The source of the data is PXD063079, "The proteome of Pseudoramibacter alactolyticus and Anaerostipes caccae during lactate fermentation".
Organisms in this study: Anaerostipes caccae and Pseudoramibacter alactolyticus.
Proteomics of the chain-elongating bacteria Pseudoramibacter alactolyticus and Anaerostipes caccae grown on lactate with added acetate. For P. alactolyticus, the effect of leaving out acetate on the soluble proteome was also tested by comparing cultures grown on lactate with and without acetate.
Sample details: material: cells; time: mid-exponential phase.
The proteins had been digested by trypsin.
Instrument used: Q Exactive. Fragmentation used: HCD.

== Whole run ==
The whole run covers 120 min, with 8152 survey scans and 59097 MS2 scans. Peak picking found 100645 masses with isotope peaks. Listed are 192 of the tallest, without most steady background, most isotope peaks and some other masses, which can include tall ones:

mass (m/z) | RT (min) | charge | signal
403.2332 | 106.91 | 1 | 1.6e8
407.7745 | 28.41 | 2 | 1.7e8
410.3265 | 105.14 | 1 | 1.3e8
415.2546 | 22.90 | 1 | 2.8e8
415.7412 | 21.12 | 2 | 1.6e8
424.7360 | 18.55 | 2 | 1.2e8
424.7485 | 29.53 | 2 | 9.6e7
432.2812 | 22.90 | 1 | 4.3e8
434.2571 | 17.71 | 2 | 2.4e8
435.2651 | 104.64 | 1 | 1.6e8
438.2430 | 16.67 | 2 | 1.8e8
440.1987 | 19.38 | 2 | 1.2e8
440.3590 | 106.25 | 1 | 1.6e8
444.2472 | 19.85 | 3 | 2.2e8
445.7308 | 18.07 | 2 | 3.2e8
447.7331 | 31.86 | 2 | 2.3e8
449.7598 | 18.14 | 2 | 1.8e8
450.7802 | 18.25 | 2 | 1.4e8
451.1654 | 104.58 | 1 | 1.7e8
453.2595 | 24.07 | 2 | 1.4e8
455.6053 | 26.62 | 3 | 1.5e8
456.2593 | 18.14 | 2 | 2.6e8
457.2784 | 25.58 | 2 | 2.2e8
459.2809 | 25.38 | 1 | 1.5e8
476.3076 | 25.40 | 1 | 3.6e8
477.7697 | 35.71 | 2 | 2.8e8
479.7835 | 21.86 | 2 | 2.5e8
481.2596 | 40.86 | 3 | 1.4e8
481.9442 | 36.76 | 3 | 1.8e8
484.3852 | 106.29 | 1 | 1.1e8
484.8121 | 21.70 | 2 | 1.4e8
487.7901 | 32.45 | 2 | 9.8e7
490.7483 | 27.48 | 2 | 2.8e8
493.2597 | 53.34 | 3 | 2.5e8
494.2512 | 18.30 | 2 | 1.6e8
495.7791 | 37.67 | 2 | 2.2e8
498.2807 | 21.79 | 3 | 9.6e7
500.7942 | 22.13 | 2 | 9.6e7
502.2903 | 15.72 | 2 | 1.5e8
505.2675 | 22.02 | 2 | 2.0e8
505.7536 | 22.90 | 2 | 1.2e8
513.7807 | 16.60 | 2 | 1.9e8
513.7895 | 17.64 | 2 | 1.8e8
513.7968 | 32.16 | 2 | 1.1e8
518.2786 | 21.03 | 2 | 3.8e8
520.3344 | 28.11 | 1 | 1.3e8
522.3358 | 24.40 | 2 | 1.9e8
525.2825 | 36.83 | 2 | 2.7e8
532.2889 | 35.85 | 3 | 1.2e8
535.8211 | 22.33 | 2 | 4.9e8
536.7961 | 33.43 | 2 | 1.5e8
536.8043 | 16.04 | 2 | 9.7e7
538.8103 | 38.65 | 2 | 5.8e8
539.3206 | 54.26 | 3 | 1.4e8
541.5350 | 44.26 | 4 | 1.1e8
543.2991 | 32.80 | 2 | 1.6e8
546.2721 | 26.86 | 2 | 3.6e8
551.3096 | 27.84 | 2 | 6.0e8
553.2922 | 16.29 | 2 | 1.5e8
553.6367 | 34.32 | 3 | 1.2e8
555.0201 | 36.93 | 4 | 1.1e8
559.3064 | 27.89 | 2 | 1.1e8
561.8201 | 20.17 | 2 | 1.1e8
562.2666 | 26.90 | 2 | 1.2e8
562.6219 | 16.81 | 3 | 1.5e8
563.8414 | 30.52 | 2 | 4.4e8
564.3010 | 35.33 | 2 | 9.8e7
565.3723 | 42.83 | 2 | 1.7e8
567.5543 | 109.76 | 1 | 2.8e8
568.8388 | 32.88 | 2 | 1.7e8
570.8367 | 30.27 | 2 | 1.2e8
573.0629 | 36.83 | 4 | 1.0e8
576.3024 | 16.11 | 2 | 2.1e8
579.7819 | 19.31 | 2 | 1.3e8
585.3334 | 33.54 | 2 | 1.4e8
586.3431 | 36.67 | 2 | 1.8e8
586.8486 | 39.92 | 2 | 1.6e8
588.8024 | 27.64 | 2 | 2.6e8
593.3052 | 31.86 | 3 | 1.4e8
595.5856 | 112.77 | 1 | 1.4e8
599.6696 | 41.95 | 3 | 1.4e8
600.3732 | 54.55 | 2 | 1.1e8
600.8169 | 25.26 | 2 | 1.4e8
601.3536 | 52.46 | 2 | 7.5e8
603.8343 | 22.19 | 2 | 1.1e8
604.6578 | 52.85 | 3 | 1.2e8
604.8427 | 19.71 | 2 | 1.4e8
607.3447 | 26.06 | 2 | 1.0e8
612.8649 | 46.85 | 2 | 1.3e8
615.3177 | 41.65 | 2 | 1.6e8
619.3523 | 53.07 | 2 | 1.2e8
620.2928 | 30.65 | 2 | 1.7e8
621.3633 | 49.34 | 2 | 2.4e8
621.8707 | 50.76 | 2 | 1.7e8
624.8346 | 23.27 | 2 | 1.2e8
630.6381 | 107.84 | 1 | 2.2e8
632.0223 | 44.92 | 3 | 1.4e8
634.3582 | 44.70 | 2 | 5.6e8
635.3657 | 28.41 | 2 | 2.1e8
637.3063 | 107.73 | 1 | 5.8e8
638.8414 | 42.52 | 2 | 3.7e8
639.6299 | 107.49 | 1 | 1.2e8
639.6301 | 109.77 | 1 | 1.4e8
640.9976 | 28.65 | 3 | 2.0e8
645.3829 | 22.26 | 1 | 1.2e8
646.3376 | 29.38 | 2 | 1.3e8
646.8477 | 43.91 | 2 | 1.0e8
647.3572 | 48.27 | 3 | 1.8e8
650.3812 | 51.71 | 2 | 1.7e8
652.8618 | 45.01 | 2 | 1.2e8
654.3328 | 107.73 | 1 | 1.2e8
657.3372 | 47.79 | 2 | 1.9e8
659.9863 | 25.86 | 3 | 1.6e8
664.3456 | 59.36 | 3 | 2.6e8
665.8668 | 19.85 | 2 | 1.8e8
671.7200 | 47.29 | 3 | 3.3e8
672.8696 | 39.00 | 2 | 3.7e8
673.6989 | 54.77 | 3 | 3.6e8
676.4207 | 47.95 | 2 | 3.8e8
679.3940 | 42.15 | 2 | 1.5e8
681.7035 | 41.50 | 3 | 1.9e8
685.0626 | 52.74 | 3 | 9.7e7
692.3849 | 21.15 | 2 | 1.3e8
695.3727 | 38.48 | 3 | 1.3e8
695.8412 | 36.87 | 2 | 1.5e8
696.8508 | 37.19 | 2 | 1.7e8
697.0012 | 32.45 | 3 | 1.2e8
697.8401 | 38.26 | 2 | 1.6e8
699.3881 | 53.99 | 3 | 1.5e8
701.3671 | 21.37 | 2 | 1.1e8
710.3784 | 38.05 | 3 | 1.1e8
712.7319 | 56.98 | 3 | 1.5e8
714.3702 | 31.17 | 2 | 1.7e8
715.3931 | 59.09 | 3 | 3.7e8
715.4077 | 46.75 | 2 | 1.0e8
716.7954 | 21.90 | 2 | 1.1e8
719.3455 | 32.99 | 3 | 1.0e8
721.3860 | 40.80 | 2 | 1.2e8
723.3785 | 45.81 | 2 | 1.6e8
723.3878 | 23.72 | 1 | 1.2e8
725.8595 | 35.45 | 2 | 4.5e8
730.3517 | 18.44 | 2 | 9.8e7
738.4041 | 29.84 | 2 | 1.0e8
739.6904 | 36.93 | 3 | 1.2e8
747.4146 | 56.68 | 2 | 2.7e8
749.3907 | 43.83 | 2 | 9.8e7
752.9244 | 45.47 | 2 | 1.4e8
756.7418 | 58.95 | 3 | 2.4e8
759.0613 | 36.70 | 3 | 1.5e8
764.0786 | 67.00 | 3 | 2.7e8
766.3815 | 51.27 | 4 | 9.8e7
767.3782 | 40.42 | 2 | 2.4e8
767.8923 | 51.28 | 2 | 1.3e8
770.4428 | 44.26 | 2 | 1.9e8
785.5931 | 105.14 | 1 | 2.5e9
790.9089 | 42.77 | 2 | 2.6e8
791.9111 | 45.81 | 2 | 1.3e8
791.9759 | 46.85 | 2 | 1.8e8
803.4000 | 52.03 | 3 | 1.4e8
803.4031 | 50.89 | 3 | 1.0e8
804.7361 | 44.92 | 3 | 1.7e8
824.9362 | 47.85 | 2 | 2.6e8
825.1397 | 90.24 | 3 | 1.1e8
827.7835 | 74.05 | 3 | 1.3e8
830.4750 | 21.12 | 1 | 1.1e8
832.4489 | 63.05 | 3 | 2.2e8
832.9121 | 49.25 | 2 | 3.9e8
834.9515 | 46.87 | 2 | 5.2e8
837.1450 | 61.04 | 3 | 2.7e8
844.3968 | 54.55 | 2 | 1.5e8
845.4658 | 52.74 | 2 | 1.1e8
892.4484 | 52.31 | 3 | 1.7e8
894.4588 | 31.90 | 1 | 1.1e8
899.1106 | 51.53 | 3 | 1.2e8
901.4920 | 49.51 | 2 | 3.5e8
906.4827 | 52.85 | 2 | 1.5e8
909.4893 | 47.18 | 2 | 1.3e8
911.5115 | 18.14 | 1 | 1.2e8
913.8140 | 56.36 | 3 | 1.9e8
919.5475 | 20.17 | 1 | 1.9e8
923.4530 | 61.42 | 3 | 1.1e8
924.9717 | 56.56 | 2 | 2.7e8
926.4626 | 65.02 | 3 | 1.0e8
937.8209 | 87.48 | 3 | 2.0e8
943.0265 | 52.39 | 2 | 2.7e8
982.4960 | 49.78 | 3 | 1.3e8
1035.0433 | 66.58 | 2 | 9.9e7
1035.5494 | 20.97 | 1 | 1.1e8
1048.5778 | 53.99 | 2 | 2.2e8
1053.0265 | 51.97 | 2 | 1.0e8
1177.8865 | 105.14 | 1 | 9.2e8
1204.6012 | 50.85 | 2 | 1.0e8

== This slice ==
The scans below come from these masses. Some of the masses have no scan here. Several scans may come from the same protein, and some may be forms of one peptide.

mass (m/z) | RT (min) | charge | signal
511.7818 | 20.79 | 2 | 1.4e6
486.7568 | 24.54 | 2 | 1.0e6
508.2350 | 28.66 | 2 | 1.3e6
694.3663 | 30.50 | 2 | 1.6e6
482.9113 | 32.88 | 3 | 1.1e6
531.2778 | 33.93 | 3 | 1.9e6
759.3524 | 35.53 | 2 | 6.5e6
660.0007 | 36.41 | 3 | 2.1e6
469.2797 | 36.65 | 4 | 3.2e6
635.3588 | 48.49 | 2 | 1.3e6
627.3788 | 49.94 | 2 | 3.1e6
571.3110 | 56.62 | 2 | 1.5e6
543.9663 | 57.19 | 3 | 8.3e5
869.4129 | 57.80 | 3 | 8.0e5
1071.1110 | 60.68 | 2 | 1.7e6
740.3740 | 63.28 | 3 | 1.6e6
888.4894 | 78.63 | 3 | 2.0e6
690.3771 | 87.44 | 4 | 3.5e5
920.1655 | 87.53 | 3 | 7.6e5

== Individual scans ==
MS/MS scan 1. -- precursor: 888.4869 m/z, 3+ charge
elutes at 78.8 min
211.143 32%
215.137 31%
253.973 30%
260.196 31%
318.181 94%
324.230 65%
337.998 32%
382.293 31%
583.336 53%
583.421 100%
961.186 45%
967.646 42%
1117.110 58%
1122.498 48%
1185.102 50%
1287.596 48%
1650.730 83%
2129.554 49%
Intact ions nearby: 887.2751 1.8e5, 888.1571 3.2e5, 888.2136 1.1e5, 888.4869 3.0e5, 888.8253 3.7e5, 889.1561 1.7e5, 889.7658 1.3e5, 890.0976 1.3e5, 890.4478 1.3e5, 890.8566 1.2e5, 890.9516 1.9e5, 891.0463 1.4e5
Hits: {"IGFLPDVLHC(+57.02)NDWQTGLIPLLLK via the M+1 peak": 0.50, "IGFLPDVLHC(+57.02)N(+0.98)DWQTGLIPLLLK": 0.05, "anything else": 0.45}
Matched peaks, taking the likeliest candidate: {"260.196": "y2", "318.181": "b3", "324.230": "internal LIP", "583.421": "y5", "967.646": "y9"}

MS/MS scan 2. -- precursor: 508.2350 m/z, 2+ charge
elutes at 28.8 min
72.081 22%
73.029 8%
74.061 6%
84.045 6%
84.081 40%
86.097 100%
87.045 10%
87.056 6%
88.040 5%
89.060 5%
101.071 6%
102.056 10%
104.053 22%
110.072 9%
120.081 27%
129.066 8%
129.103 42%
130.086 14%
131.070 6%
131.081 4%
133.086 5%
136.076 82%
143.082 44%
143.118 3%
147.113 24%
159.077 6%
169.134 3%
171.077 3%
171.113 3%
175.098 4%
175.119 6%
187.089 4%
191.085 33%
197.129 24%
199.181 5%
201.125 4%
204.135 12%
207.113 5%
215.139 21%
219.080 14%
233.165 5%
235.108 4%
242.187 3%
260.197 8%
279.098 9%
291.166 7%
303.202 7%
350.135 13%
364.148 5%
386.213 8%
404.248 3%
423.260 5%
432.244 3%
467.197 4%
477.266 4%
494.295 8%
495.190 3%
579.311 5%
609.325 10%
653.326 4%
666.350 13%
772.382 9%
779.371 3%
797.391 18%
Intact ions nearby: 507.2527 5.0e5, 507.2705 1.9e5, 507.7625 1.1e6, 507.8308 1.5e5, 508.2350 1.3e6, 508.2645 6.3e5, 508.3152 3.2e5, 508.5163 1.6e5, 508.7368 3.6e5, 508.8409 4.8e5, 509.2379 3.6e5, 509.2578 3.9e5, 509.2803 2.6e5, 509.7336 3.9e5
Hits: {"SMMSFEVGK": 0.99}
Matched peaks: {"72.081": "imm(V)", "84.045": "imm(E-H2O)", "84.081": "imm(K-NH3)", "102.056": "imm(E)", "104.053": "imm(M)", "120.081": "imm(F)", "129.103": "y1-H2O", "130.086": "y1-NH3", "147.113": "y1", "191.085": "a2", "204.135": "y2", "219.080": "b2", "303.202": "y3", "364.148": "internal SFE", "432.244": "y4", "495.190": "internal MSFE", "579.311": "y5", "666.350": "y6", "779.371": "y7-H2O", "797.391": "y7"}

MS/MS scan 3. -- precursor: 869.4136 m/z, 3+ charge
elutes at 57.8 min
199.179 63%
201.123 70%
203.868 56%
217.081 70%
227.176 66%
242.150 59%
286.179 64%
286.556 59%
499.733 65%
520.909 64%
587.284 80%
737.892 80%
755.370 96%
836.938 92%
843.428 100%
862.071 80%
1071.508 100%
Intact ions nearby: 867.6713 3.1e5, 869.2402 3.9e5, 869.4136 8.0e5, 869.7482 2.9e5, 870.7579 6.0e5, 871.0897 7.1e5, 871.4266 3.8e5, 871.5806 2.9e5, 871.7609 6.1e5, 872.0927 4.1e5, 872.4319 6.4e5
Hits: no confident match

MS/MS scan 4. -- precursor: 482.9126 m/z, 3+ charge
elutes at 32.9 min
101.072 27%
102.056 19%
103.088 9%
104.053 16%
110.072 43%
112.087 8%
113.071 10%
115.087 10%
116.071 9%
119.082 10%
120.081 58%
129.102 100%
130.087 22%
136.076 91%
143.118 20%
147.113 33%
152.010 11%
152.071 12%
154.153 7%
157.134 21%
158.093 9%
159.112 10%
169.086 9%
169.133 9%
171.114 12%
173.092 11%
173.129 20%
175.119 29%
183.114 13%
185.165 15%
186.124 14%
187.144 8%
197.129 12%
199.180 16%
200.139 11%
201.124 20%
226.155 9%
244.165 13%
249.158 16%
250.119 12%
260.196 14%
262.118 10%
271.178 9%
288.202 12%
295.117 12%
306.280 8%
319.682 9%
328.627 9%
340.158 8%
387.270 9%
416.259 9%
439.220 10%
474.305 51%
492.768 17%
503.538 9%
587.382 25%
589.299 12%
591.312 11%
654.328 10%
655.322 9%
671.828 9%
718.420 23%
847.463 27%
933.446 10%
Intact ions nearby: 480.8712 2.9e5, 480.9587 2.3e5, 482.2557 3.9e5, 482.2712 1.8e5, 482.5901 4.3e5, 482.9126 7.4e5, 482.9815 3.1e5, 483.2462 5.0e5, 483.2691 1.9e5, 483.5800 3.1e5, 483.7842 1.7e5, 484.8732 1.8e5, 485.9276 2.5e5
Hits: {"NYNAHEMLSVIR": 0.99}
Matched peaks: {"102.056": "imm(E)", "104.053": "imm(M)", "110.072": "imm(H)", "112.087": "imm(R-NH3)", "136.076": "imm(Y)", "158.093": "y1-NH3", "175.119": "y1", "250.119": "a2", "271.178": "y2-NH3", "288.202": "y2", "387.270": "y3", "474.305": "y4", "492.768": "y8++", "587.382": "y5", "718.420": "y6", "847.463": "y7"}

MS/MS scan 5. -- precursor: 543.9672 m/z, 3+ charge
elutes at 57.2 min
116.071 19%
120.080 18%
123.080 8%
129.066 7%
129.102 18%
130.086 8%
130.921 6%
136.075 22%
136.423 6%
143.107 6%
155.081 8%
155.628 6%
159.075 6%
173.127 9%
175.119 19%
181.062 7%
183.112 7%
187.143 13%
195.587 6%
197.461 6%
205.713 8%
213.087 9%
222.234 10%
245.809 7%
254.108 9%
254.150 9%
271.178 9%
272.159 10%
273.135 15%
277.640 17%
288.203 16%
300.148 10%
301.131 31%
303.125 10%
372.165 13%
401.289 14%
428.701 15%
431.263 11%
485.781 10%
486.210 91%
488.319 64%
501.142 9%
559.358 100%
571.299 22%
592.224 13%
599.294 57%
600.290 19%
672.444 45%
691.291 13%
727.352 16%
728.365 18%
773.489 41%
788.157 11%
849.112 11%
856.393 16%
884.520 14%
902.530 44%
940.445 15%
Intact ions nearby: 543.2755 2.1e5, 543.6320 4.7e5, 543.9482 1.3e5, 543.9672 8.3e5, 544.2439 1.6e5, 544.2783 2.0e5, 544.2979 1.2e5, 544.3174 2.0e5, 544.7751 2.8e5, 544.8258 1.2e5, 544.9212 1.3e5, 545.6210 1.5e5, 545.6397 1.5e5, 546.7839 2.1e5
Hits: {"HYANIQETLASLLR via the M+1 peak": 0.99}
Matched peaks: {"136.075": "imm(Y)", "159.075": "internal AS", "175.119": "y1", "254.150": "internal LAS-H2O", "271.178": "y2-NH3", "272.159": "internal LAS", "273.135": "a2", "288.203": "y2", "300.148": "b5++", "301.131": "b2", "372.165": "b3", "401.289": "y3", "428.701": "b7++", "486.210": "b4", "488.319": "y4", "559.358": "y5", "571.299": "a5", "599.294": "b5", "672.444": "y6", "727.352": "b6", "773.489": "y7", "856.393": "b7", "884.520": "y8-H2O", "902.530": "y8"}

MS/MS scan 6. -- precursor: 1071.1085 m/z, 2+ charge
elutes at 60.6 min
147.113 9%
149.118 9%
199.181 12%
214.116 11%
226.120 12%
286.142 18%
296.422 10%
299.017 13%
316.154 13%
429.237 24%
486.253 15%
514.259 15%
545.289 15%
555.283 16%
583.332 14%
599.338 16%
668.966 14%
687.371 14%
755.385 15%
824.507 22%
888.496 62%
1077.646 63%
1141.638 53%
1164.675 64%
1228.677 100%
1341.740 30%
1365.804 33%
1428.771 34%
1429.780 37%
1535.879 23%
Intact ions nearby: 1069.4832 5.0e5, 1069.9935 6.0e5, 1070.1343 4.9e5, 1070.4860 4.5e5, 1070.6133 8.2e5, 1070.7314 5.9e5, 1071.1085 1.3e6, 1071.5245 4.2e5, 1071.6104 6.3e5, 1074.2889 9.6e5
Hits: {"LISDLGLSISPGVPIIGM(+15.99)VSR via the M+1 peak": 0.80, "LISDLGLSISPGVP(+15.99)IIGMVSR via the M+1 peak": 0.05}
Matched peaks, taking the likeliest candidate: {"199.181": "a2", "429.237": "b4", "599.338": "b6", "888.496": "y8", "1077.646": "y11-CH4SO", "1141.638": "y11", "1164.675": "y12-CH4SO", "1228.677": "y12", "1341.740": "y13", "1428.771": "y14", "1429.780": "y14 M+1"}

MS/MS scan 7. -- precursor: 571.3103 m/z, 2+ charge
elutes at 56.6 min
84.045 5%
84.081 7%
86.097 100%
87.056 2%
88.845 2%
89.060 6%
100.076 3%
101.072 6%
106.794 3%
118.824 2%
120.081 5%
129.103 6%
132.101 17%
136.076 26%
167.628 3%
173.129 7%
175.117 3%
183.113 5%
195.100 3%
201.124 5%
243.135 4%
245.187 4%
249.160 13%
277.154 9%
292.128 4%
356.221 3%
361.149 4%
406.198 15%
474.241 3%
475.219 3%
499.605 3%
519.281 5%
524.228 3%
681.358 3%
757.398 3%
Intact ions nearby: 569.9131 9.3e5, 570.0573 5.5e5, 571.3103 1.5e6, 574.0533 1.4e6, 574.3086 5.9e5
Hits: {"YLELYQSIL": 0.98}
Matched peaks: {"84.045": "imm(E-H2O)", "86.097": "imm(L/I)", "101.072": "imm(Q)", "132.101": "y1", "136.076": "imm(Y)", "173.129": "internal SI-CO", "183.113": "internal SI-H2O", "201.124": "internal SI", "243.135": "internal LE", "245.187": "y2", "249.160": "a2", "277.154": "b2", "292.128": "internal YQ", "356.221": "internal LEL", "406.198": "b3", "519.281": "b4"}

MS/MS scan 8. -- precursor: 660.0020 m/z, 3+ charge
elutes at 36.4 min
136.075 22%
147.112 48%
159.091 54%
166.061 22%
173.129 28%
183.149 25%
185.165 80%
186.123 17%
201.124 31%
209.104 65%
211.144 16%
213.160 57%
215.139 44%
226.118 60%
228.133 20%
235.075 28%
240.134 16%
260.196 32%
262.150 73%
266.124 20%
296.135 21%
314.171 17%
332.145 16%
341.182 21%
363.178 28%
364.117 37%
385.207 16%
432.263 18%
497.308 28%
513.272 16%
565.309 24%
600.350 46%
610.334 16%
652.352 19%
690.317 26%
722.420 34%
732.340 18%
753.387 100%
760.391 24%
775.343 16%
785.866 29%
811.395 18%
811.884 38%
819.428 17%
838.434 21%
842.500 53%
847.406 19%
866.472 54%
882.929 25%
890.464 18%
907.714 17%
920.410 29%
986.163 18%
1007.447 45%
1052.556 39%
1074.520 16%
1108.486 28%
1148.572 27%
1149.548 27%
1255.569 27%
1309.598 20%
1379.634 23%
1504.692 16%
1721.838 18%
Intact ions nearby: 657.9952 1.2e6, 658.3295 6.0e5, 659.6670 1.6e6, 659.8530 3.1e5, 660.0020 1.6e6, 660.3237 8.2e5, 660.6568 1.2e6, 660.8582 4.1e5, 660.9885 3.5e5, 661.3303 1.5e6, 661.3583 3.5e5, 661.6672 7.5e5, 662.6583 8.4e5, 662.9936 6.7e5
Hits: {"GTKPLPQFTSC(+57.02)C(+57.02)PAWVK via the M+1 peak": 0.99}
Matched peaks: {"147.112": "y1", "159.091": "imm(W)", "432.263": "y3", "497.308": "b5", "600.350": "y5", "722.420": "b7", "732.340": "y12-NH3++", "760.391": "y6", "920.410": "y7", "1007.447": "y8", "1108.486": "y9", "1255.569": "y10"}

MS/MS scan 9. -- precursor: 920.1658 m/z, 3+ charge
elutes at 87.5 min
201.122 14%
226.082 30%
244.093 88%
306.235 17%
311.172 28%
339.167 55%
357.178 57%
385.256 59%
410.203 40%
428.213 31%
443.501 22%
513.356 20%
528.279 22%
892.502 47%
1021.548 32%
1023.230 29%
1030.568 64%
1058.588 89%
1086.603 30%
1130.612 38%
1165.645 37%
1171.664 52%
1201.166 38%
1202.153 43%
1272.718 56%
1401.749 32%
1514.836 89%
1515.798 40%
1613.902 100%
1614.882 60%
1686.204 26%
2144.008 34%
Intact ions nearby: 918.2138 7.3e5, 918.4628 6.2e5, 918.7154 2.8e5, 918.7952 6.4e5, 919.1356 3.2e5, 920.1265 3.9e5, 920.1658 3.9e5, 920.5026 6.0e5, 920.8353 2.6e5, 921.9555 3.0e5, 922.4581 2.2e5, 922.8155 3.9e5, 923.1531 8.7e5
Hits: {"ENLAASIFQAVVNQTISGLAC(+57.02)GKPIR via the M+1 peak": 0.90}
Matched peaks: {"226.082": "b2-H2O", "244.093": "b2", "339.167": "b3-H2O", "357.178": "b3", "385.256": "y3", "410.203": "b4-H2O", "428.213": "b4", "513.356": "y4", "892.502": "y17++", "1021.548": "y19-NH3++", "1058.588": "y10", "1086.603": "y20++", "1165.645": "y22++", "1171.664": "y11", "1201.166": "y23++", "1272.718": "y12", "1514.836": "y14", "1613.902": "y15"}

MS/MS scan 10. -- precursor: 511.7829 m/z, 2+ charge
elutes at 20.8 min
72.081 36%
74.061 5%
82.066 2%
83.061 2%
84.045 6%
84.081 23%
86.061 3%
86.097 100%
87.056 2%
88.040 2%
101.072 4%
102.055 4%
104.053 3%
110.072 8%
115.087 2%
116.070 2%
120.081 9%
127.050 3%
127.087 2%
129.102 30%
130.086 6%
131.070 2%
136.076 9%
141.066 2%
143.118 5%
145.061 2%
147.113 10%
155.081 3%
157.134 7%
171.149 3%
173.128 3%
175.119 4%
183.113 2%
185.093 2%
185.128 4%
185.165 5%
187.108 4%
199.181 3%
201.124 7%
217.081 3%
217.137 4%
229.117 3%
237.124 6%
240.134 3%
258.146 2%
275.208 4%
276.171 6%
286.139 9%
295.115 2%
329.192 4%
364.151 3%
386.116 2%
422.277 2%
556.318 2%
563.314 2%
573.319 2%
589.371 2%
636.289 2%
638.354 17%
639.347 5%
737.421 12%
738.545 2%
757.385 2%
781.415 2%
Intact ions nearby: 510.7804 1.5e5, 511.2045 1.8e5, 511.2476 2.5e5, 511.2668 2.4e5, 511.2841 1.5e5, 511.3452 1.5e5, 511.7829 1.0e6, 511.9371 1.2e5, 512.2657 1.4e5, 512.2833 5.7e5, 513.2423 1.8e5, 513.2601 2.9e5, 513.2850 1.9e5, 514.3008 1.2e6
Hits: {"GDIVSEFKK": 0.98}
Matched peaks: {"72.081": "imm(V)", "84.045": "imm(E-H2O)", "84.081": "imm(K-NH3)", "86.097": "imm(L/I)", "88.040": "imm(D)", "102.055": "imm(E)", "120.081": "imm(F)", "129.102": "y1-H2O", "130.086": "y1-NH3", "145.061": "a2", "147.113": "y1", "187.108": "internal VS", "201.124": "internal DI-CO", "217.081": "internal SE", "229.117": "internal DI", "258.146": "a3", "275.208": "y2", "276.171": "internal FK", "286.139": "b3", "364.151": "internal SEF", "422.277": "y3", "638.354": "y5", "737.421": "y6"}

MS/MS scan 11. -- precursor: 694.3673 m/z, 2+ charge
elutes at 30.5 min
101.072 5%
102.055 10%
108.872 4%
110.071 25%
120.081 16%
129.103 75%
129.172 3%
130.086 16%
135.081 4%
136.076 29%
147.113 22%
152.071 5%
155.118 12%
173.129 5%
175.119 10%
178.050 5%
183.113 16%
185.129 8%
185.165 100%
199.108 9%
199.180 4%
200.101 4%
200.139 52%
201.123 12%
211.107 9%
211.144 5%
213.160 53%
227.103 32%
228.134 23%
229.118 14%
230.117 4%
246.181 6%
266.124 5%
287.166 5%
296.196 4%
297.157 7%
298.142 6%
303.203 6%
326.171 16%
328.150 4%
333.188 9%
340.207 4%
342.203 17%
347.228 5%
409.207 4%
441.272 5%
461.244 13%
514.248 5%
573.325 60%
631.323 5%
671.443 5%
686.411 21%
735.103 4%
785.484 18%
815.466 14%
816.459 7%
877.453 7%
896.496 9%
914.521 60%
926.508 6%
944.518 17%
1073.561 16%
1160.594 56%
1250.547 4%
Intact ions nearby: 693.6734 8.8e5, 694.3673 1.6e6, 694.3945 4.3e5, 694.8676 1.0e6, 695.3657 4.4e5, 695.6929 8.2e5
Hits: {"NLSEEQILQSAR": 0.99}
Matched peaks: {"101.072": "imm(Q)", "102.055": "imm(E)", "175.119": "y1", "200.139": "a2", "211.107": "b2-NH3", "228.134": "b2", "297.157": "b3-H2O", "298.142": "b3-NH3", "333.188": "y3", "461.244": "y4", "815.466": "y7", "926.508": "y8-H2O", "944.518": "y8", "1073.561": "y9", "1160.594": "y10"}

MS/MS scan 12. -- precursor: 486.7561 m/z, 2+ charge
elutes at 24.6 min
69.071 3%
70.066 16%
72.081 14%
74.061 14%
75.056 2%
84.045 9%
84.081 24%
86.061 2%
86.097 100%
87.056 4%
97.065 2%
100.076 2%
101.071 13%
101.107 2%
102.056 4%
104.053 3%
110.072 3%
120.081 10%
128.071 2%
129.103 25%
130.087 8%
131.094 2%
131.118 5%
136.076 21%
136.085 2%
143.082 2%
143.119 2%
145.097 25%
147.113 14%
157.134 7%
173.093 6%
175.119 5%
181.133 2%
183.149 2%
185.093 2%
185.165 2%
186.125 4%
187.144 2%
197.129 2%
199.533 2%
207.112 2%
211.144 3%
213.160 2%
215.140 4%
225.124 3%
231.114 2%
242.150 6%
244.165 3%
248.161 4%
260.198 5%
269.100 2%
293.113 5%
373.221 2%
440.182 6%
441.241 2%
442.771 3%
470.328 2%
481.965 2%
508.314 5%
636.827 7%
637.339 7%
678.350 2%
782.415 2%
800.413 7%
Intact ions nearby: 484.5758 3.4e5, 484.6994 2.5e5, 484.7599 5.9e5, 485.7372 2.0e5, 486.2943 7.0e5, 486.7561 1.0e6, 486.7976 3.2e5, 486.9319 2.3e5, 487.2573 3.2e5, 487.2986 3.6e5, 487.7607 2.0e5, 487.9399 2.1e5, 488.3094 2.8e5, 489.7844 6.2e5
Hits: {"TAYEFITK": 0.95}
Matched peaks: {"74.061": "a1", "84.045": "imm(E-H2O)", "84.081": "imm(K-NH3)", "86.097": "imm(L/I)", "101.107": "imm(K)", "102.056": "imm(E)", "120.081": "imm(F)", "129.103": "y1-H2O", "130.087": "y1-NH3", "136.076": "imm(Y)", "145.097": "a2", "147.113": "y1", "173.093": "b2", "187.144": "internal IT-CO", "197.129": "internal IT-H2O", "215.140": "internal IT", "248.161": "y2", "293.113": "internal YE", "440.182": "internal YEF", "508.314": "y4", "782.415": "y6-H2O", "800.413": "y6"}

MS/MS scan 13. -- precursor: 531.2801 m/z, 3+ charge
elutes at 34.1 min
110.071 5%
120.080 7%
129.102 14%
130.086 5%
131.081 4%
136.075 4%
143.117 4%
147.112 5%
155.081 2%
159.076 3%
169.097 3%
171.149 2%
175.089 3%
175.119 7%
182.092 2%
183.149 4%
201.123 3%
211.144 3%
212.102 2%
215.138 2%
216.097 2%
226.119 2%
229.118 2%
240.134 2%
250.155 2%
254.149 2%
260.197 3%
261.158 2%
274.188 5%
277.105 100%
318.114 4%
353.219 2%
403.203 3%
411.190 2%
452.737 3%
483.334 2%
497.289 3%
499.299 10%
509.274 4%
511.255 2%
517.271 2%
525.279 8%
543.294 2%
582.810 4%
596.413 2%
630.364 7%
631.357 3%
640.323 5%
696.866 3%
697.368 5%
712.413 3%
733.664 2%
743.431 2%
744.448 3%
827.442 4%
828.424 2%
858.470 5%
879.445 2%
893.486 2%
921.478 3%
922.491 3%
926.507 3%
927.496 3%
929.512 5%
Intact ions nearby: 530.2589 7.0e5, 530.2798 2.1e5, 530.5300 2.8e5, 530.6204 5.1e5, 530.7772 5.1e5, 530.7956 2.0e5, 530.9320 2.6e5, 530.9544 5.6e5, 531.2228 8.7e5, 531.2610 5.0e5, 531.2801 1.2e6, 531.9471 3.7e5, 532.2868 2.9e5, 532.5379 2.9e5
Hits: {"QALDFLVENSGSRR": 0.90}
Matched peaks: {"120.080": "imm(F)", "175.119": "y1", "182.092": "b2-H2O", "403.203": "y7++", "411.190": "b4-NH3", "452.737": "y8++", "509.274": "y9++", "525.279": "p-H2O+++", "582.810": "y10++", "640.323": "y11++", "696.866": "y12++", "697.368": "y12++ M+1"}

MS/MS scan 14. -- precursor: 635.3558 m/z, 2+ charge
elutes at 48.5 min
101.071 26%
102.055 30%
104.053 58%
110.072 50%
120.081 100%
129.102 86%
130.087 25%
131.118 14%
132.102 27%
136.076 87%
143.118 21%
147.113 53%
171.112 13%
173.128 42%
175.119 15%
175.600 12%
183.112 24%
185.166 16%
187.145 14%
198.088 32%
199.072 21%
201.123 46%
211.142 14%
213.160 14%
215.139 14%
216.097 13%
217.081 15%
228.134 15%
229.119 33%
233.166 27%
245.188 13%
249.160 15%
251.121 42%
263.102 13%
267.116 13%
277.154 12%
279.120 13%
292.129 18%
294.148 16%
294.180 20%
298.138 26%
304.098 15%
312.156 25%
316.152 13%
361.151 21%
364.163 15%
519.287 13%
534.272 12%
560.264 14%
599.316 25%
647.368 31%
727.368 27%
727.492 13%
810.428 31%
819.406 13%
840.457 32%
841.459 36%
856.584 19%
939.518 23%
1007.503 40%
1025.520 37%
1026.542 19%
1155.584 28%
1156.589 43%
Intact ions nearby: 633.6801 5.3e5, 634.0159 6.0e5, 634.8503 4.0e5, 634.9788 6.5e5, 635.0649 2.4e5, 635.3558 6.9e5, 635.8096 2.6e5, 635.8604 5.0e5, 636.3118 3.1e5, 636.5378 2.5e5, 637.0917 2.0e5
Relative to scan 7, this peptide measures about 128.09 Da heavier. The peaks in common include that scan's y1 and y2. Moved by the same mass: scan 7's b4 to 647.368 (b5 here).
Hits: {"KYLELYQSIL": 0.90}
Matched peaks: {"101.071": "imm(Q)", "102.055": "imm(E)", "132.102": "y1", "136.076": "imm(Y)", "245.188": "y2", "647.368": "b5", "810.428": "b6", "1007.503": "b8-H2O", "1025.520": "b8"}

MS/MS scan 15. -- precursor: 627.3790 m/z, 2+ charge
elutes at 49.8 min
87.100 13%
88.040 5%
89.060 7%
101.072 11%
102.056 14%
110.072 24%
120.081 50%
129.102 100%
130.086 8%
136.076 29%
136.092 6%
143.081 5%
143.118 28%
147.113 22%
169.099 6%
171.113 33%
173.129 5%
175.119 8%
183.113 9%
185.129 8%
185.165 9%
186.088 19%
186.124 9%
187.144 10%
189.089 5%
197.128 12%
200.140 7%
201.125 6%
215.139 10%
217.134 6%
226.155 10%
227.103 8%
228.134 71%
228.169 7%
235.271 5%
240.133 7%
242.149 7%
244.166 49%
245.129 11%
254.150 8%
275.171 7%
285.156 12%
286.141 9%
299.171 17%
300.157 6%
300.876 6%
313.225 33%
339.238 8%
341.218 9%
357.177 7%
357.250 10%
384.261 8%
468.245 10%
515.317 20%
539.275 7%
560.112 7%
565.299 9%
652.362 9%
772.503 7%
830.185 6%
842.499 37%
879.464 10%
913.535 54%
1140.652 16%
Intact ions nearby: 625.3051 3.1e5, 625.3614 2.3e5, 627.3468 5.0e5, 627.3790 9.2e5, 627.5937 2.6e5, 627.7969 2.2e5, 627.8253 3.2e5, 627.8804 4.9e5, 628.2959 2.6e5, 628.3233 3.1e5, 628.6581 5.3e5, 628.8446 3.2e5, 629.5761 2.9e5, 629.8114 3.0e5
Hits: {"LGGLADVIGTLPK": 0.99}
Matched peaks: {"88.040": "imm(D)", "129.102": "y1-H2O", "130.086": "y1-NH3", "143.118": "a2", "147.113": "y1", "171.113": "b2", "200.140": "a3", "226.155": "y2-H2O", "228.134": "b3", "242.149": "internal GLA", "244.166": "y2", "286.141": "internal ADV", "299.171": "internal GGLA", "300.157": "internal LAD", "313.225": "a4", "339.238": "y3-H2O", "341.218": "b4", "357.177": "internal GLAD", "357.250": "y3", "515.317": "y5", "842.499": "y8", "913.535": "y9", "1140.652": "y12"}

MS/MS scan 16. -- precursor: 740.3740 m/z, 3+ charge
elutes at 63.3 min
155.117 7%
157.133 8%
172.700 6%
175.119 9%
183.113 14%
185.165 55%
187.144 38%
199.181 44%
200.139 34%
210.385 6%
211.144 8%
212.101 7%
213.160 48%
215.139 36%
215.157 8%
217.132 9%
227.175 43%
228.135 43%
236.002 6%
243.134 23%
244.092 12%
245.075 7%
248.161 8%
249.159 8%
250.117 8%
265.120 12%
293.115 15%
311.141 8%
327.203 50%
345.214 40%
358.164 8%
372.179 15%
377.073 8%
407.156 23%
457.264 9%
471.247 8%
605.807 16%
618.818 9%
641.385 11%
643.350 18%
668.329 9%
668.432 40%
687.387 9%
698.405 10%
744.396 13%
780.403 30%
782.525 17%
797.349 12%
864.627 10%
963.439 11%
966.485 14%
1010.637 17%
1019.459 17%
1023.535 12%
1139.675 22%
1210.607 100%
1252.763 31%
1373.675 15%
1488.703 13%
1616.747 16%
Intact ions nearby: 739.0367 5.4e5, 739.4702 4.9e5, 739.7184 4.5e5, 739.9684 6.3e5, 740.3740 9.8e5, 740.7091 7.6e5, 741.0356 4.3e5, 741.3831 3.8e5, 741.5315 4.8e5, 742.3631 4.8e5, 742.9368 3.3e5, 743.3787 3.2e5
Hits: {"VLNIYENYPFWHTFFTK": 0.99}
Matched peaks: {"185.165": "a2", "213.160": "b2", "248.161": "y2", "327.203": "b3", "407.156": "internal YEN", "605.807": "y9++", "643.350": "y5", "780.403": "y6", "966.485": "y7", "1210.607": "y9", "1373.675": "y10", "1616.747": "y12"}

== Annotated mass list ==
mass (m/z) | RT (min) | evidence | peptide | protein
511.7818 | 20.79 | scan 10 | GDIVSEFKK | Six-Cys-in-45 modification radical SAM protein (B0MBX0)
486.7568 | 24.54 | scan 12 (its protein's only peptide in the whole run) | TAYEFITK | Rubredoxin (B0MAD8) (rests on one peptide)
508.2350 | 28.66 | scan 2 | SMMSFEVGK | Six-Cys-in-45 modification radical SAM protein (B0MBX0)
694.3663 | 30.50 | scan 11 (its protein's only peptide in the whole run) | NLSEEQILQSAR | Selenium metabolism protein SsnA (B0MJH0) (rests on one peptide)
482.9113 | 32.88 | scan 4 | NYNAHEMLSVIR | glgA
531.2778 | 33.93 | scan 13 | QALDFLVENSGSRR | Six-Cys-in-45 modification radical SAM protein (B0MBX0)
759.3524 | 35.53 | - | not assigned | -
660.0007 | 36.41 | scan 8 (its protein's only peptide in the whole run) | GTKPLPQFTSC(+57.02)C(+57.02)PAWVK via the M+1 peak | Rubredoxin (B0MAD8) (rests on one peptide)
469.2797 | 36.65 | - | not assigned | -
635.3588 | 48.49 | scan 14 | KYLELYQSIL | glgA
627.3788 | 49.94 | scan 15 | LGGLADVIGTLPK | glgA
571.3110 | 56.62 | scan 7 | YLELYQSIL | glgA
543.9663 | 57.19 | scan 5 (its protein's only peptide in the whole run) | HYANIQETLASLLR via the M+1 peak | CoA-substrate-specific enzyme activase (B0MA02) (rests on one peptide)
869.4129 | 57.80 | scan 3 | not assigned | -
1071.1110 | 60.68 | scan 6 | LISDLGLSISPGVPIIGM(+15.99)VSR via the M+1 peak (site uncertain) | glgA
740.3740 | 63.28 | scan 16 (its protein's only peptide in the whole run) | VLNIYENYPFWHTFFTK | CoA-substrate-specific enzyme activase (B0MA02) (rests on one peptide)
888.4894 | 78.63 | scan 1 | IGFLPDVLHC(+57.02)NDWQTGLIPLLLK via the M+1 peak (uncertain) | glgA, if the peptide is right
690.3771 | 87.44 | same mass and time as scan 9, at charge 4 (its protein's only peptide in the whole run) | ENLAASIFQAVVNQTISGLAC(+57.02)GKPIR via the M+1 peak | CoA-substrate-specific enzyme activase (B0MA02) (rests on one peptide)
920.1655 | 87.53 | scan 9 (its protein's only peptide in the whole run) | ENLAASIFQAVVNQTISGLAC(+57.02)GKPIR via the M+1 peak | CoA-substrate-specific enzyme activase (B0MA02) (rests on one peptide)

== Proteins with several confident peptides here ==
- Scans 2, 10 and 13: 3 peptides of Six-Cys-in-45 modification radical SAM protein (ANACAC_00913, B0MBX0, Anaerostipes caccae). These scans cover residues 110-132 and 370-378 of its 442 residues.
- Scans 4, 6, 7, 14 and 15: 5 peptides of Glycogen synthase (glgA, B0M9V8, Anaerostipes caccae). These scans cover residues 24-36, 288-308, 431-442 and 474-483 of its 483 residues. Scan 1 may belong here too.
- Scans 5, 9 and 16: 3 peptides of CoA-substrate-specific enzyme activase (ANACAC_00375, B0MA02, Anaerostipes caccae). These scans cover residues 32-45, 180-205 and 674-690 of its 1404 residues.
- Scans 8 and 12: 2 peptides of Rubredoxin (ANACAC_00513, B0MAD8, Anaerostipes caccae). These scans cover residues 158-174 and 306-313 of its 650 residues.